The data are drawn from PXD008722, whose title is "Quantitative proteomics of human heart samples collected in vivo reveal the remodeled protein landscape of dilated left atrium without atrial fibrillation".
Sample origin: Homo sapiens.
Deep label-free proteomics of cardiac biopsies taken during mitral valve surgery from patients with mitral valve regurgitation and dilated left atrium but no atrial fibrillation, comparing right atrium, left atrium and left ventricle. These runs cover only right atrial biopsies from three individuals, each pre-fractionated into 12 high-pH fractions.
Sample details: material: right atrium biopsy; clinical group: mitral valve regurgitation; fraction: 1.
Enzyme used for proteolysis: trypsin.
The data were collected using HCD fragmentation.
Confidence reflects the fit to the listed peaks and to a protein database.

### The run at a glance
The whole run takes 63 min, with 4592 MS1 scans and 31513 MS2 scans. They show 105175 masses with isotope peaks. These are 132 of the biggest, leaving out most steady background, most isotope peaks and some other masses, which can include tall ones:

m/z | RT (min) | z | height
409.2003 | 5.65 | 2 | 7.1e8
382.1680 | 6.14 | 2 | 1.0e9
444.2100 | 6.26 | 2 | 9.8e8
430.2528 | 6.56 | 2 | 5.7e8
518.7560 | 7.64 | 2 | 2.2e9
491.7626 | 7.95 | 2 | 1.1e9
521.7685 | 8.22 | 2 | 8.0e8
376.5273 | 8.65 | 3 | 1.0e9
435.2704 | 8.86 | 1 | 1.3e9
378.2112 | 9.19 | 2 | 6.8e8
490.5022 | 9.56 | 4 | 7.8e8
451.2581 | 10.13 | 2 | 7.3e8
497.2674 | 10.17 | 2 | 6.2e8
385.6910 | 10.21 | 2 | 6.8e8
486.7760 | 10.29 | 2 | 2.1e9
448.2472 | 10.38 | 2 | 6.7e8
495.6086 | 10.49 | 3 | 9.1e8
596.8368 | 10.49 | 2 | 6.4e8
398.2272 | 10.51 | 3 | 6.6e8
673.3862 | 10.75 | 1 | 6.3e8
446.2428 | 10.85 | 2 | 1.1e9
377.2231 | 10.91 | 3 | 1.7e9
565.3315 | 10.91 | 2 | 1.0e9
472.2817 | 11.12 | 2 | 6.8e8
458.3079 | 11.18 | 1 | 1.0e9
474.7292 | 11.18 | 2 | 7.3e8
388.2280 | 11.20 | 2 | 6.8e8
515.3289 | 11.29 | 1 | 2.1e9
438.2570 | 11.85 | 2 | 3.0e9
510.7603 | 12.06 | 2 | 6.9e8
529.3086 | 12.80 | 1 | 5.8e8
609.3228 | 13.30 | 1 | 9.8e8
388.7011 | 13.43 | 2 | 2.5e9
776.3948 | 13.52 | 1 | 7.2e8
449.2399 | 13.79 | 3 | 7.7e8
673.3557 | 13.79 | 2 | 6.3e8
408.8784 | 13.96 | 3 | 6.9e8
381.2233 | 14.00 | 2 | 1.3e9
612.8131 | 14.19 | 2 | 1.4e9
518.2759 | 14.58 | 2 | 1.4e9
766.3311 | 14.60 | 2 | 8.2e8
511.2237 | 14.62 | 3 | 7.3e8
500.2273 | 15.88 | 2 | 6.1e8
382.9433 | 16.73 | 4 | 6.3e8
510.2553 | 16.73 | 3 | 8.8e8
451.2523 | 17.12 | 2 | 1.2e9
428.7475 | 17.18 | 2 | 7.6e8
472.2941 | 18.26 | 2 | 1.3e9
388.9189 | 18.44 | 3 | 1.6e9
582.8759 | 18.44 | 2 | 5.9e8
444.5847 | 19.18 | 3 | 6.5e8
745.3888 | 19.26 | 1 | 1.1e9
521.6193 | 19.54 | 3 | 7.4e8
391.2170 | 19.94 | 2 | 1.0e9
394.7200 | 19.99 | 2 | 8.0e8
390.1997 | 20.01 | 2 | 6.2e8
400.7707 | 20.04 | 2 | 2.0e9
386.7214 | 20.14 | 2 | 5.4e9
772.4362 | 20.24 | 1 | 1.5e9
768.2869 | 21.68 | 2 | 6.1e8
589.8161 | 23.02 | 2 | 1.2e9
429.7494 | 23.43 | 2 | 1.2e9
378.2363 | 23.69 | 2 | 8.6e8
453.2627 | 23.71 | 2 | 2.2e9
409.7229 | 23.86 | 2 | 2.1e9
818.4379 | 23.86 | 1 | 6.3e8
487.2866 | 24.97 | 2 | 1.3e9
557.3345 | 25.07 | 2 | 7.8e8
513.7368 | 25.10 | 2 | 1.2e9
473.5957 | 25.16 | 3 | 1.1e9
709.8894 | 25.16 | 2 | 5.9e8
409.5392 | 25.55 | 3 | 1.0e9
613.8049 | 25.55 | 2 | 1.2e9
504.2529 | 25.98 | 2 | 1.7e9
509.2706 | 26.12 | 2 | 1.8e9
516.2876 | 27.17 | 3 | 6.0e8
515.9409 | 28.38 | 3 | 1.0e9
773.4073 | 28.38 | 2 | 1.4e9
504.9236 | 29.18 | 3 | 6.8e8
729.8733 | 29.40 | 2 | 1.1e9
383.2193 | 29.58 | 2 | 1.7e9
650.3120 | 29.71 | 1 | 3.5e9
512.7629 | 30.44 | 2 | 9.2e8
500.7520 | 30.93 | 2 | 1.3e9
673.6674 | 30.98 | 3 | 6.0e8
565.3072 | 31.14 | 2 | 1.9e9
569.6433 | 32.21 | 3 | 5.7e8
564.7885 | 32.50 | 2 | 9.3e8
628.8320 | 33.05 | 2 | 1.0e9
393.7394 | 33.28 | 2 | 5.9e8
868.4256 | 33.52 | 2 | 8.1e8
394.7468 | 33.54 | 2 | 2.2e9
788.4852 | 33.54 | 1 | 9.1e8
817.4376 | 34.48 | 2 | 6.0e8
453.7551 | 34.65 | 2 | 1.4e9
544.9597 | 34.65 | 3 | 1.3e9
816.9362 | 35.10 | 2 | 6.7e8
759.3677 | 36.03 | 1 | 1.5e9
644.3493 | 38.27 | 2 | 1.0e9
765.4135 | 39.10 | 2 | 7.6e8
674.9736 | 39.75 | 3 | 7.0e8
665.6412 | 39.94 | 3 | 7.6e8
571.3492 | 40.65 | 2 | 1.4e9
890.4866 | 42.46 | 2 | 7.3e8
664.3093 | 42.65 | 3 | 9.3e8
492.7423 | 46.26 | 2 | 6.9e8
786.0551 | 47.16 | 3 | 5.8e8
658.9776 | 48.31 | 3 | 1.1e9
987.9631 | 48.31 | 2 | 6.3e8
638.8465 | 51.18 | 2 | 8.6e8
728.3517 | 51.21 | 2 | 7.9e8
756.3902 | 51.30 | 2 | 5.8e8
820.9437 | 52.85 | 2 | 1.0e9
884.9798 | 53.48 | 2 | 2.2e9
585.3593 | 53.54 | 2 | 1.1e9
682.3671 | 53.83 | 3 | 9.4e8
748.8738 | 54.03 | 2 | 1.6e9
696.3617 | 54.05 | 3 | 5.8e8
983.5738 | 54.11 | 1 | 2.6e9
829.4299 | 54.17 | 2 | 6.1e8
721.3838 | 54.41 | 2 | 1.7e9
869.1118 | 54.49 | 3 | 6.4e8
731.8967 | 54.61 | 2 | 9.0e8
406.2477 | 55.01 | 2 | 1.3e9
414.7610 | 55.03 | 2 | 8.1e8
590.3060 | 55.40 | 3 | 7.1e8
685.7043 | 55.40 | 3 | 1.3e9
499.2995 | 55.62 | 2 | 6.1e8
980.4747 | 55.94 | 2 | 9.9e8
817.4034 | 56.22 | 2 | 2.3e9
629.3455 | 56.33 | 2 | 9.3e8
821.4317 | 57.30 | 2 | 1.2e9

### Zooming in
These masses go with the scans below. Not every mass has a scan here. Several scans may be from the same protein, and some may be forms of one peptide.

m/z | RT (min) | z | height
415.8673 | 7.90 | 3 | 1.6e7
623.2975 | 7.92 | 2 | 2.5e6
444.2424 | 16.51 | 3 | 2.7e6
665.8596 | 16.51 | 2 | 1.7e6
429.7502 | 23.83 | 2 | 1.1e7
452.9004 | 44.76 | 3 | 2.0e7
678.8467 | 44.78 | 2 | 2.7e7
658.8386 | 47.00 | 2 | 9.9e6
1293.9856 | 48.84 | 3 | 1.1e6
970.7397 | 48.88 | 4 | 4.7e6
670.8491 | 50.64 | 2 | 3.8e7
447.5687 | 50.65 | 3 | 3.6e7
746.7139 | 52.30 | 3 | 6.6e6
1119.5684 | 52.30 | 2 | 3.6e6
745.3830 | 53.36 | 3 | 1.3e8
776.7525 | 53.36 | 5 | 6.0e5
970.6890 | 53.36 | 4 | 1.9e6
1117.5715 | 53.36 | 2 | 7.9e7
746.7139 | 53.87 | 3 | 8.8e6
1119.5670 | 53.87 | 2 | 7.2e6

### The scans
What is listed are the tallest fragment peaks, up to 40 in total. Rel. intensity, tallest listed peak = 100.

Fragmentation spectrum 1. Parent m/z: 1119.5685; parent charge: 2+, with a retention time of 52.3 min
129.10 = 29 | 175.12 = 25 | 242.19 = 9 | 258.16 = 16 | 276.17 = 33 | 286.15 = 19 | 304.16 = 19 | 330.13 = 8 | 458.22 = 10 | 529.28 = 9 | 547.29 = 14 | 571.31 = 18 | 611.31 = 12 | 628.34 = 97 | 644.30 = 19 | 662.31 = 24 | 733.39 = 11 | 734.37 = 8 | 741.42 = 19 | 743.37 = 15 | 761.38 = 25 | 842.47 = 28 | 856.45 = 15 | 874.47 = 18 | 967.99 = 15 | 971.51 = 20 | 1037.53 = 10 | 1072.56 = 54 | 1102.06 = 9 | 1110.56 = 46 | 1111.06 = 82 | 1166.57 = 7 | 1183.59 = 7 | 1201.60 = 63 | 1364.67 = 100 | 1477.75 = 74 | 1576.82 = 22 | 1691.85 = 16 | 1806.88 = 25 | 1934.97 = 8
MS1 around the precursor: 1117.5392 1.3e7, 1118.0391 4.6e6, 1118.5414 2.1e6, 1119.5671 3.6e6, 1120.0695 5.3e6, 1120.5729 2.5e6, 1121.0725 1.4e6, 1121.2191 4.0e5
Matched peaks:
ion	m/z
y1+	175.12
y5+	628.34
y6+	741.42
y7+	842.47
y8+	971.51
y9+	1072.56
y10+	1201.60
y11+	1364.67
y12+	1477.75
y13+	1576.82
y14+	1691.85
y15+	1806.88
b2+	304.16
b4+	547.29
b5+	662.31
b6+	761.38
b7+	874.47
b8+	1037.53
b9+	1166.57
b16+	1934.97
b16++	967.99
y5-NH3+	611.31
y10-H2O+	1183.59
b2-H2O+	286.15
b4-H2O+	529.28
b5-H2O+	644.30
b6-H2O+	743.37
b7-H2O+	856.45
a2+	276.17
a6+	733.39
prec-H2O++	1110.56
prec-NH3++	1111.06
int. LK	242.19
int. DDV	330.13
int. KDDV	458.22
Candidate: W[+3.9949]LKDDVLYETETLPNLER (85%)
Protein: Myomesin-2 (MYOM2, P54296)

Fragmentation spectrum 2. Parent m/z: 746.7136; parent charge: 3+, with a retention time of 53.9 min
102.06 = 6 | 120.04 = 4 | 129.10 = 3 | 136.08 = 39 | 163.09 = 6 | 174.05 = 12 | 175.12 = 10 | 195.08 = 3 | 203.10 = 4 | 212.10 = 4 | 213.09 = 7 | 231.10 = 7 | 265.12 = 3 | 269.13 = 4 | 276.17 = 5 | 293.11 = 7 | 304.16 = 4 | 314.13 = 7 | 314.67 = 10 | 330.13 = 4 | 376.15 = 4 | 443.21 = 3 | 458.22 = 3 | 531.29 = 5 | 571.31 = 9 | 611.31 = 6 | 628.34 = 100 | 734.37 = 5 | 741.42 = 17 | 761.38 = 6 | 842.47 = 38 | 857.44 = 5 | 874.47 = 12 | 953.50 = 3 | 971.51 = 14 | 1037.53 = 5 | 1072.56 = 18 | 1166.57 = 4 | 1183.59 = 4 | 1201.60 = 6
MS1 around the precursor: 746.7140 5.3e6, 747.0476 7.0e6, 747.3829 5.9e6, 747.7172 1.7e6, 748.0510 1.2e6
Same neutral mass as scan 1, at another charge, but 2 min later. Recurring here: that scan's b9+, y1+, y5+, y6+, y7+, y8+, y9+ and y10+.
Matched peaks:
ion	m/z
y1+	175.12
y4+	531.29
y5+	628.34
y5++	314.67
y6+	741.42
y7+	842.47
y8+	971.51
y9+	1072.56
y10+	1201.60
b2+	304.16
b6+	761.38
b7+	874.47
b8+	1037.53
b9+	1166.57
y5-NH3+	611.31
y8-H2O+	953.50
y10-H2O+	1183.59
b7-NH3+	857.44
a1+	163.09
a2+	276.17
int. ET-CO	203.10
int. PN	212.10
int. ET-H2O	213.09
int. ET	231.10
int. YE-CO	265.12
int. YE	293.11
int. DDV	330.13
int. DDVL	443.21
int. KDDV	458.22
E immonium	102.06
Y immonium	136.08
Candidate: W[+3.9949]LKDDVLYETETLPNLER (90%)
Protein: Myomesin-2 (MYOM2, P54296)

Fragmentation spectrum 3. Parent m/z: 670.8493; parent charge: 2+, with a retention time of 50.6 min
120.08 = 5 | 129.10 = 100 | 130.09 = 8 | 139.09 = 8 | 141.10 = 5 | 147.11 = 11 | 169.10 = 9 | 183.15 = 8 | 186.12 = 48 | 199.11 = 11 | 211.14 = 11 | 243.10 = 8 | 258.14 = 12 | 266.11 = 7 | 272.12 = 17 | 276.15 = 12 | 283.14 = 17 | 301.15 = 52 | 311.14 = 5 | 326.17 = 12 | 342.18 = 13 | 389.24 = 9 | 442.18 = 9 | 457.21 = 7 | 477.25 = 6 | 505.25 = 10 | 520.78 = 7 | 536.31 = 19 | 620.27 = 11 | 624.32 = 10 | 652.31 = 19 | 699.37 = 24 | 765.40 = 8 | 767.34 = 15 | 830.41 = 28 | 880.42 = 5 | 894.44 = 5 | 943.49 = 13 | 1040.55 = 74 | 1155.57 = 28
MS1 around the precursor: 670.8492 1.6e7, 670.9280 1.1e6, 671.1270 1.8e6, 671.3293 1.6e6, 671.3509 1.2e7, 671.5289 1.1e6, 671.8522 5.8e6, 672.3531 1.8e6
Matched peaks:
ion	m/z
y1+	147.11
y2+	276.15
y3+	389.24
y4+	536.31
y5+	699.37
y6+	830.41
y7+	943.49
y8+	1040.55
y8++	520.78
y9+	1155.57
b2+	186.12
b3+	301.15
y1-H2O+	129.10
y1-NH3+	130.09
y2-H2O+	258.14
b2-NH3+	169.10
b3-H2O+	283.14
b6-H2O+	624.32
int. PL-CO	183.15
int. PL	211.14
int. YF	311.14
int. DPL	326.17
int. PLM	342.18
int. MYF	442.18
int. DPLM	457.21
int. PLMY	505.25
int. PLMYF	652.31
int. PLMYFI	765.40
F immonium	120.08
Candidate: GKDPLMYFIEK (99%)
Protein: Myomesin-2 (MYOM2, P54296)

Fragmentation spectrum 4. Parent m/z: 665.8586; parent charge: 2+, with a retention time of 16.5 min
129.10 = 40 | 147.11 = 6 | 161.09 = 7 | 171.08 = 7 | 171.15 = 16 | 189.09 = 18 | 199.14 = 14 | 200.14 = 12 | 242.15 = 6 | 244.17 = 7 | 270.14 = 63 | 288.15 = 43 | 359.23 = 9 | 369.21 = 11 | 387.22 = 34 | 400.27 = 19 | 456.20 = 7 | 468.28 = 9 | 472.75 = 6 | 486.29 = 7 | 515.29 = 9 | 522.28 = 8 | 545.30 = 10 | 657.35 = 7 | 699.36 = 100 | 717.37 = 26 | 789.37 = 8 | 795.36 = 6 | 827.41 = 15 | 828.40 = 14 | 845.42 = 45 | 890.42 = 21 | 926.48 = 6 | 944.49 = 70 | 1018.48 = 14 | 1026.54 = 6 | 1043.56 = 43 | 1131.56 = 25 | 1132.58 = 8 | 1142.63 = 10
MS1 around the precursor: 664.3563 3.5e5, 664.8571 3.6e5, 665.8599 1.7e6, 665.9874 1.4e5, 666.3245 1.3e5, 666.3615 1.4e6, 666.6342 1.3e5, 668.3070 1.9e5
Matched peaks:
ion	m/z
y1+	147.11
y2+	244.17
y3+	400.27
y4+	515.29
y5+	717.37
y6+	845.42
y7+	944.49
y7++	472.75
y8+	1043.56
y8++	522.28
y9+	1142.63
b2+	189.09
b3+	288.15
b4+	387.22
b5+	486.29
y1-H2O+	129.10
y5-H2O+	699.36
y6-H2O+	827.41
y6-NH3+	828.40
y7-H2O+	926.48
y8-NH3+	1026.54
b2-H2O+	171.08
b3-H2O+	270.14
b4-H2O+	369.21
b5-H2O+	468.28
a2+	161.09
a4+	359.23
prec-NH3++	657.35
int. VV-CO	171.15
int. VV	199.14
Candidate: TSVVVQW[+15.9949]DRPK (90%)
Protein: Myomesin-2 (MYOM2, P54296)

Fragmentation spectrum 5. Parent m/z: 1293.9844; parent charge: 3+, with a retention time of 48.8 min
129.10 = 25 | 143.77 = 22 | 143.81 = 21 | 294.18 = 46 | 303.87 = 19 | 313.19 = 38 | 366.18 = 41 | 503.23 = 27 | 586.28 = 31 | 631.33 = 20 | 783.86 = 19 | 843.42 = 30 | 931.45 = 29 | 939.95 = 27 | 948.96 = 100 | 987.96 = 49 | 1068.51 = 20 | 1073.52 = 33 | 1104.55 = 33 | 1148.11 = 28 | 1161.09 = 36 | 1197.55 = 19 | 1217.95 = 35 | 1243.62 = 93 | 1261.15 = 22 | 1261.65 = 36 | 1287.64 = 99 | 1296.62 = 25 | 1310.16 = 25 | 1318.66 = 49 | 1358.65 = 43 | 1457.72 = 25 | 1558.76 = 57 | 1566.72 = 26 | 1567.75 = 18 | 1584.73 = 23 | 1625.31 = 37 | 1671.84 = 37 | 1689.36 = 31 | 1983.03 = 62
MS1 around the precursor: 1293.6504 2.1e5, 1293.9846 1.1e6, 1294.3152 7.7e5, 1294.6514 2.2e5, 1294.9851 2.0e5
Matched peaks:
ion	m/z
y2+	294.18
y4+	586.28
y7+	843.42
y9+	1073.52
y11+	1243.62
y12+	1358.65
y13+	1457.72
y14+	1558.76
y15+	1671.84
y18+	1983.03
y21++	1148.11
b3+	366.18
b4+	503.23
b5+	631.33
b7+	931.45
b8+	1068.51
b9+	1197.55
b10+	1296.62
b13+	1584.73
b16++	948.96
b19++	1104.55
b20++	1161.09
b22++	1261.15
b23++	1318.66
y1-H2O+	129.10
b13-H2O+	1566.72
b13-H2O++	783.86
b16-H2O++	939.95
b23-NH3++	1310.16
prec-H2O+++	1287.64
int. PSK	313.19
b22++ M+1	1261.65
Candidate: EVHHKNWHEVNSSPSKPTILTVDGLTEGSLYEFK at M+1 (99%)
Protein: Myomesin-2 (MYOM2, P54296)

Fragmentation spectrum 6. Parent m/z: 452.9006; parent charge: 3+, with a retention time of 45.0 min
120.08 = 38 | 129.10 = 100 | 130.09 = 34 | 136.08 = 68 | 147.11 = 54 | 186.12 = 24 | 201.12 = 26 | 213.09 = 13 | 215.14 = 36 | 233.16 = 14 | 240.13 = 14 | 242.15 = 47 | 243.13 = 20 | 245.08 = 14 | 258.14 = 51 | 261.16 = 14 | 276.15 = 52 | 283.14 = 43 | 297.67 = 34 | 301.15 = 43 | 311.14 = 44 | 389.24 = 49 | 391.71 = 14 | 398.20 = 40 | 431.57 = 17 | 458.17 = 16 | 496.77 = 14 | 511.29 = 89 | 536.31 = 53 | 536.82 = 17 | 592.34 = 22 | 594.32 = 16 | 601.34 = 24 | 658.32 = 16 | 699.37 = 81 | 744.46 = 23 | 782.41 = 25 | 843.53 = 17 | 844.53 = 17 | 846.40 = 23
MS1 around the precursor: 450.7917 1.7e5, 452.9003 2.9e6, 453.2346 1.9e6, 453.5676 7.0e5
Against scan 3, this peptide measures about 16.00 Da heavier. Shared peaks include scan 3's b2+, b3+, y1+, y2+, y3+, y4+ and y5+. Moved by the same mass: that scan's y6+ to 846.40.
Matched peaks:
ion	m/z
y1+	147.11
y2+	276.15
y3+	389.24
y4+	536.31
y5+	699.37
y6+	846.40
b2+	186.12
b3+	301.15
b4+	398.20
b5+	511.29
b6+	658.32
y1-H2O+	129.10
y1-NH3+	130.09
y2-H2O+	258.14
y6-CH4SO+	782.41
b3-H2O+	283.14
b6-CH4SO+	594.32
prec-CH4SO+++	431.57
int. DP	213.09
int. IE-CO	215.14
int. FI-CO	233.16
int. IE	243.13
int. FI	261.16
int. YF	311.14
int. M[+15.9949]YF	458.17
F immonium	120.08
Y immonium	136.08
Candidate: GKDPLM[+15.9949]YFIEK (99%)
Protein: Myomesin-2 (MYOM2, P54296)

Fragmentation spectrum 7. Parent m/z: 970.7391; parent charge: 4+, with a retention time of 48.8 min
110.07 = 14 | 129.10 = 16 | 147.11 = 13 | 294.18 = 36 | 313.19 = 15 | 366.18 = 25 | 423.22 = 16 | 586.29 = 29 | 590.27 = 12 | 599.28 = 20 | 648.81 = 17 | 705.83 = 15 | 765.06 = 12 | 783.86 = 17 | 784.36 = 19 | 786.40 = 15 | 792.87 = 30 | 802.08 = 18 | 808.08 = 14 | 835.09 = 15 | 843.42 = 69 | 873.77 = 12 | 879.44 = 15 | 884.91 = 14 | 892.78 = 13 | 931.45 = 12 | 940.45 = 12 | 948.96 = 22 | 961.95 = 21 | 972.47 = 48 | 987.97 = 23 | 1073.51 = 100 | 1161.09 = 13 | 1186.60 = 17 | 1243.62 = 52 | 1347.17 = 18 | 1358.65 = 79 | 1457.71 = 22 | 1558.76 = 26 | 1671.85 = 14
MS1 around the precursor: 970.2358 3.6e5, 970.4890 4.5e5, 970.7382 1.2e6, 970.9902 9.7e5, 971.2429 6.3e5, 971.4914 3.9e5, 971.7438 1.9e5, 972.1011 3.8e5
Matched peaks:
ion	m/z
y1+	147.11
y2+	294.18
y3+	423.22
y4+	586.29
y6+	786.40
y7+	843.42
y8+	972.47
y9+	1073.51
y10+	1186.60
y11+	1243.62
y12+	1358.65
y13+	1457.71
y14+	1558.76
y15+	1671.85
b3+	366.18
b7+	931.45
b9++	599.28
b10++	648.81
b11++	705.83
b13++	792.87
b15++	884.91
b15+++	590.27
b16++	948.96
b20++	1161.09
b21+++	808.08
b23+++	879.44
b24++	1347.17
y1-H2O+	129.10
b13-H2O++	783.86
b13-NH3++	784.36
int. PSK	313.19
H immonium	110.07
Candidate: EVHHKNWHEVNSSPSKPTILTVDGLTEGSLYEFK at M+1 (99%)
Protein: Myomesin-2 (MYOM2, P54296)

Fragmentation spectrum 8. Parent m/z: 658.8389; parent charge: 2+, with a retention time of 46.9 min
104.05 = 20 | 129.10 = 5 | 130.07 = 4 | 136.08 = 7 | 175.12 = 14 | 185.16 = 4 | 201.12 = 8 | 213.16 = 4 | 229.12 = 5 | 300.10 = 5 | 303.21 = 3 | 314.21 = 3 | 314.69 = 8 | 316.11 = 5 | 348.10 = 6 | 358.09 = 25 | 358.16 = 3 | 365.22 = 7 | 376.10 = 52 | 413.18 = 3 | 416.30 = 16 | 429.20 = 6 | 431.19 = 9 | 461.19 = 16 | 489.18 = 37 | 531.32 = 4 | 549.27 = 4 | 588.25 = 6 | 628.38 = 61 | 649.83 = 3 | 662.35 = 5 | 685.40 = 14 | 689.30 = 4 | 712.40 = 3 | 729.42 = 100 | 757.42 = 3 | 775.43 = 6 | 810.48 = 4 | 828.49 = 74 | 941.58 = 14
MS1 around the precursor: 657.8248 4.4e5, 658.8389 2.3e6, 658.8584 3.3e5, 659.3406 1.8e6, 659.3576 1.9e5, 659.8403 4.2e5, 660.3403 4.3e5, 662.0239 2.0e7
Matched peaks:
ion	m/z
y1+	175.12
y2+	303.21
y3+	416.30
y4+	531.32
y5+	628.38
y5++	314.69
y6+	729.42
y6++	365.22
y7+	828.49
y8+	941.58
b3+	376.10
b4+	489.18
b5+	588.25
b6+	689.30
y6-NH3+	712.40
y7-H2O+	810.48
b3-H2O+	358.09
a3+	348.10
a4+	461.19
prec-H2O++	649.83
int. LV-CO	185.16
int. VT	201.12
int. LV	213.16
int. DL	229.12
int. LVT	314.21
M immonium	104.05
Candidate: C[+39.9949]TMLVTPDLKR (70%)
Protein: Myomesin-2 (MYOM2, P54296), if the peptide is right

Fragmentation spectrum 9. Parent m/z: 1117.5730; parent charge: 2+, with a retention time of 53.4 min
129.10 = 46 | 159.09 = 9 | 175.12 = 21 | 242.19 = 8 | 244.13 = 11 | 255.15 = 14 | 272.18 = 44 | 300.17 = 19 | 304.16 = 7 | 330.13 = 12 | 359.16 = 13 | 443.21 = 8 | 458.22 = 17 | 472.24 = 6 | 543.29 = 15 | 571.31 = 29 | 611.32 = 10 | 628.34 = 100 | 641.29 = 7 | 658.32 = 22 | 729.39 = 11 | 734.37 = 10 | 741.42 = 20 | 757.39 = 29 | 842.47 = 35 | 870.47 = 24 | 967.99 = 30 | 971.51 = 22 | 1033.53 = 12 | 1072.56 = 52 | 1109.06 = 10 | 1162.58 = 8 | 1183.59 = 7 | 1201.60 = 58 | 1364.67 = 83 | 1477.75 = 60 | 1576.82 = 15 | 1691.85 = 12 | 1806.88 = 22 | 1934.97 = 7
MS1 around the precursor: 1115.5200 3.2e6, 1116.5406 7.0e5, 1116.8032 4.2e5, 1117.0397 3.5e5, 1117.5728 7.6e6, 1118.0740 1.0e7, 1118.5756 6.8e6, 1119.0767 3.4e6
Relative to scan 2, the neutral mass is about 3.99 Da lighter. Shared peaks include that scan's y1+, y5+, y6+, y7+, y8+, y9+ and y10+. Shifted by that mass: scan 2's b2+ to 300.17, b6+ to 757.39, b7+ to 870.47, b8+ to 1033.53, b9+ to 1162.58.
Matched peaks:
ion	m/z
y1+	175.12
y2+	304.16
y5+	628.34
y6+	741.42
y7+	842.47
y8+	971.51
y9+	1072.56
y10+	1201.60
y11+	1364.67
y12+	1477.75
y13+	1576.82
y14+	1691.85
y15+	1806.88
y16+	1934.97
y16++	967.99
b2+	300.17
b4+	543.29
b5+	658.32
b6+	757.39
b7+	870.47
b8+	1033.53
b9+	1162.58
y5-NH3+	611.32
y10-H2O+	1183.59
b5-NH3+	641.29
a2+	272.18
a6+	729.39
prec-NH3++	1109.06
int. LK	242.19
int. KD	244.13
int. DDV	330.13
int. KDD	359.16
int. DDVL	443.21
int. KDDV	458.22
int. LKDD	472.24
W immonium	159.09
Candidate: WLKDDVLYETETLPNLER (99%)
Protein: Myomesin-2 (MYOM2, P54296)

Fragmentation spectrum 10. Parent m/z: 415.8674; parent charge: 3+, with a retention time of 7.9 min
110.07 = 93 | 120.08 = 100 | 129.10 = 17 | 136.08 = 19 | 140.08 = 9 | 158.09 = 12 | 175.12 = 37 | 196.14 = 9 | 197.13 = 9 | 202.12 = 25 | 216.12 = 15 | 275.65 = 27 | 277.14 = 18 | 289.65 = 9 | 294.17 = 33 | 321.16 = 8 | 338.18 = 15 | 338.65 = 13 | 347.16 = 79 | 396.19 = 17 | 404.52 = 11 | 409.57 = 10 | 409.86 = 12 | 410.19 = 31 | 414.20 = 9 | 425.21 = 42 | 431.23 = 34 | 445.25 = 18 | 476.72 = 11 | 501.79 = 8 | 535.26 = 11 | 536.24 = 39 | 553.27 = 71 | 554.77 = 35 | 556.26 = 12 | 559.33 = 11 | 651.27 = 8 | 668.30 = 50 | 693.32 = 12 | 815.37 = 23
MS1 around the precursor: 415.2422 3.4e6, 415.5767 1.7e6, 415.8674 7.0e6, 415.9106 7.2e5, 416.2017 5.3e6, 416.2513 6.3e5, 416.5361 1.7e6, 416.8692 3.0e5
Matched peaks:
ion	m/z
y1+	175.12
y2+	338.18
y3+	425.21
y4+	553.27
y4++	277.14
y5+	668.30
y6+	815.37
y7++	476.72
y8++	554.77
b2+	294.17
b3+	431.23
b3++	216.12
b4++	289.65
b5+	693.32
b5++	347.16
b8++	536.24
y1-NH3+	158.09
y2-NH3+	321.16
y4-H2O+	535.26
y5-NH3+	651.27
b3-NH3+	414.20
b5-NH3++	338.65
prec-H2O+++	409.86
prec-NH3+++	410.19
int. RHFD	556.26
H immonium	110.07
F immonium	120.08
Y immonium	136.08
Candidate: HRHFDQSYR (99%)
Protein: Myomesin-2 (MYOM2, P54296)

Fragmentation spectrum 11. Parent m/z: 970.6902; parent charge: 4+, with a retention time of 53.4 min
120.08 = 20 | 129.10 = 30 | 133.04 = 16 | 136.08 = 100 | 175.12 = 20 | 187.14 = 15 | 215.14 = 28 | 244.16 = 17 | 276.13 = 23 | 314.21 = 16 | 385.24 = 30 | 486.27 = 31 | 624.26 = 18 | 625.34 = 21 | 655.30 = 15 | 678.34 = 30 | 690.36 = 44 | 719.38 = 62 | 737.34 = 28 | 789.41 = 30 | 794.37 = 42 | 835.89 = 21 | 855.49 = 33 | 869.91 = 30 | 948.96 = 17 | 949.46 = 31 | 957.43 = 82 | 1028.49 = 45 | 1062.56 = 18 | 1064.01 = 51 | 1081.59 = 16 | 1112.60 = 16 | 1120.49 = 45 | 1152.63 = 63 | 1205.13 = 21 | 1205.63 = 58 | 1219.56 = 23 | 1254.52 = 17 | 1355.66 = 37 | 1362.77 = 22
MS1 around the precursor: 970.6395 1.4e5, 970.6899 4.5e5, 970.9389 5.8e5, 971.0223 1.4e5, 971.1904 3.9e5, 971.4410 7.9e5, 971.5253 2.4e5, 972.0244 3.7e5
Matched peaks:
ion	m/z
y1+	175.12
y6+	719.38
y11+	1355.66
y11++	678.34
y13++	835.89
y15++	949.46
y17++	1028.49
y18++	1064.01
b5+	624.26
b6+	737.34
b7+	794.37
b8+	957.43
b9+	1120.49
b10+	1219.56
b21-NH3++	1254.52
C(cam) immonium	133.04
Y immonium	136.08
Candidate: HEEDLLGYYVDC[+57.0215]C[+57.0215]VAGTNLWEPC[+57.0215]NHKPIGYNR (90%)
Protein: Myomesin-2 (MYOM2, P54296)

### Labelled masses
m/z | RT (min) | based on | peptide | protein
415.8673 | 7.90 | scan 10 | HRHFDQSYR | MYOM2
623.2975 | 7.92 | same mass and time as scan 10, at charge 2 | HRHFDQSYR | MYOM2
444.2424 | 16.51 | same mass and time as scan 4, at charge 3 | TSVVVQW[+15.9949]DRPK | MYOM2
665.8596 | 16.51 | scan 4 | TSVVVQW[+15.9949]DRPK | MYOM2
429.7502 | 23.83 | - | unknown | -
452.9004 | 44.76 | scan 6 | GKDPLM[+15.9949]YFIEK | MYOM2
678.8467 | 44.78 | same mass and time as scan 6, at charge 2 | GKDPLM[+15.9949]YFIEK | MYOM2
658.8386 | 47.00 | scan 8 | C[+39.9949]TMLVTPDLKR (uncertain) | MYOM2, if the peptide is right
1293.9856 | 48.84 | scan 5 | EVHHKNWHEVNSSPSKPTILTVDGLTEGSLYEFK at M+1 | MYOM2
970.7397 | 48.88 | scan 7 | EVHHKNWHEVNSSPSKPTILTVDGLTEGSLYEFK at M+1 | MYOM2
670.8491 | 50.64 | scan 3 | GKDPLMYFIEK | MYOM2
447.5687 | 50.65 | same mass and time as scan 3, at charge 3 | GKDPLMYFIEK | MYOM2
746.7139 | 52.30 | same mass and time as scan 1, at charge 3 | W[+3.9949]LKDDVLYETETLPNLER | MYOM2
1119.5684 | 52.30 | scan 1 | W[+3.9949]LKDDVLYETETLPNLER | MYOM2
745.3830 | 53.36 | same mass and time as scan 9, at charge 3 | WLKDDVLYETETLPNLER | MYOM2
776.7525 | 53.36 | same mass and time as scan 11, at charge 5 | HEEDLLGYYVDC[+57.0215]C[+57.0215]VAGTNLWEPC[+57.0215]NHKPIGYNR | MYOM2
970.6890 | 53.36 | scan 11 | HEEDLLGYYVDC[+57.0215]C[+57.0215]VAGTNLWEPC[+57.0215]NHKPIGYNR | MYOM2
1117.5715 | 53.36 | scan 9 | WLKDDVLYETETLPNLER | MYOM2
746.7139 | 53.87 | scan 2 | W[+3.9949]LKDDVLYETETLPNLER | MYOM2
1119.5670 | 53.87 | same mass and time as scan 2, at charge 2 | W[+3.9949]LKDDVLYETETLPNLER | MYOM2

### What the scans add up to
- Scans 1, 2, 3, 4, 5, 6, 7, 9, 10 and 11: 6 peptides of Myomesin-2 (MYOM2, P54296). These scans cover residues 13-21, 538-548, 626-668, 751-784 and 1163-1180 of its 1465 residues. Scan 8 may belong here too.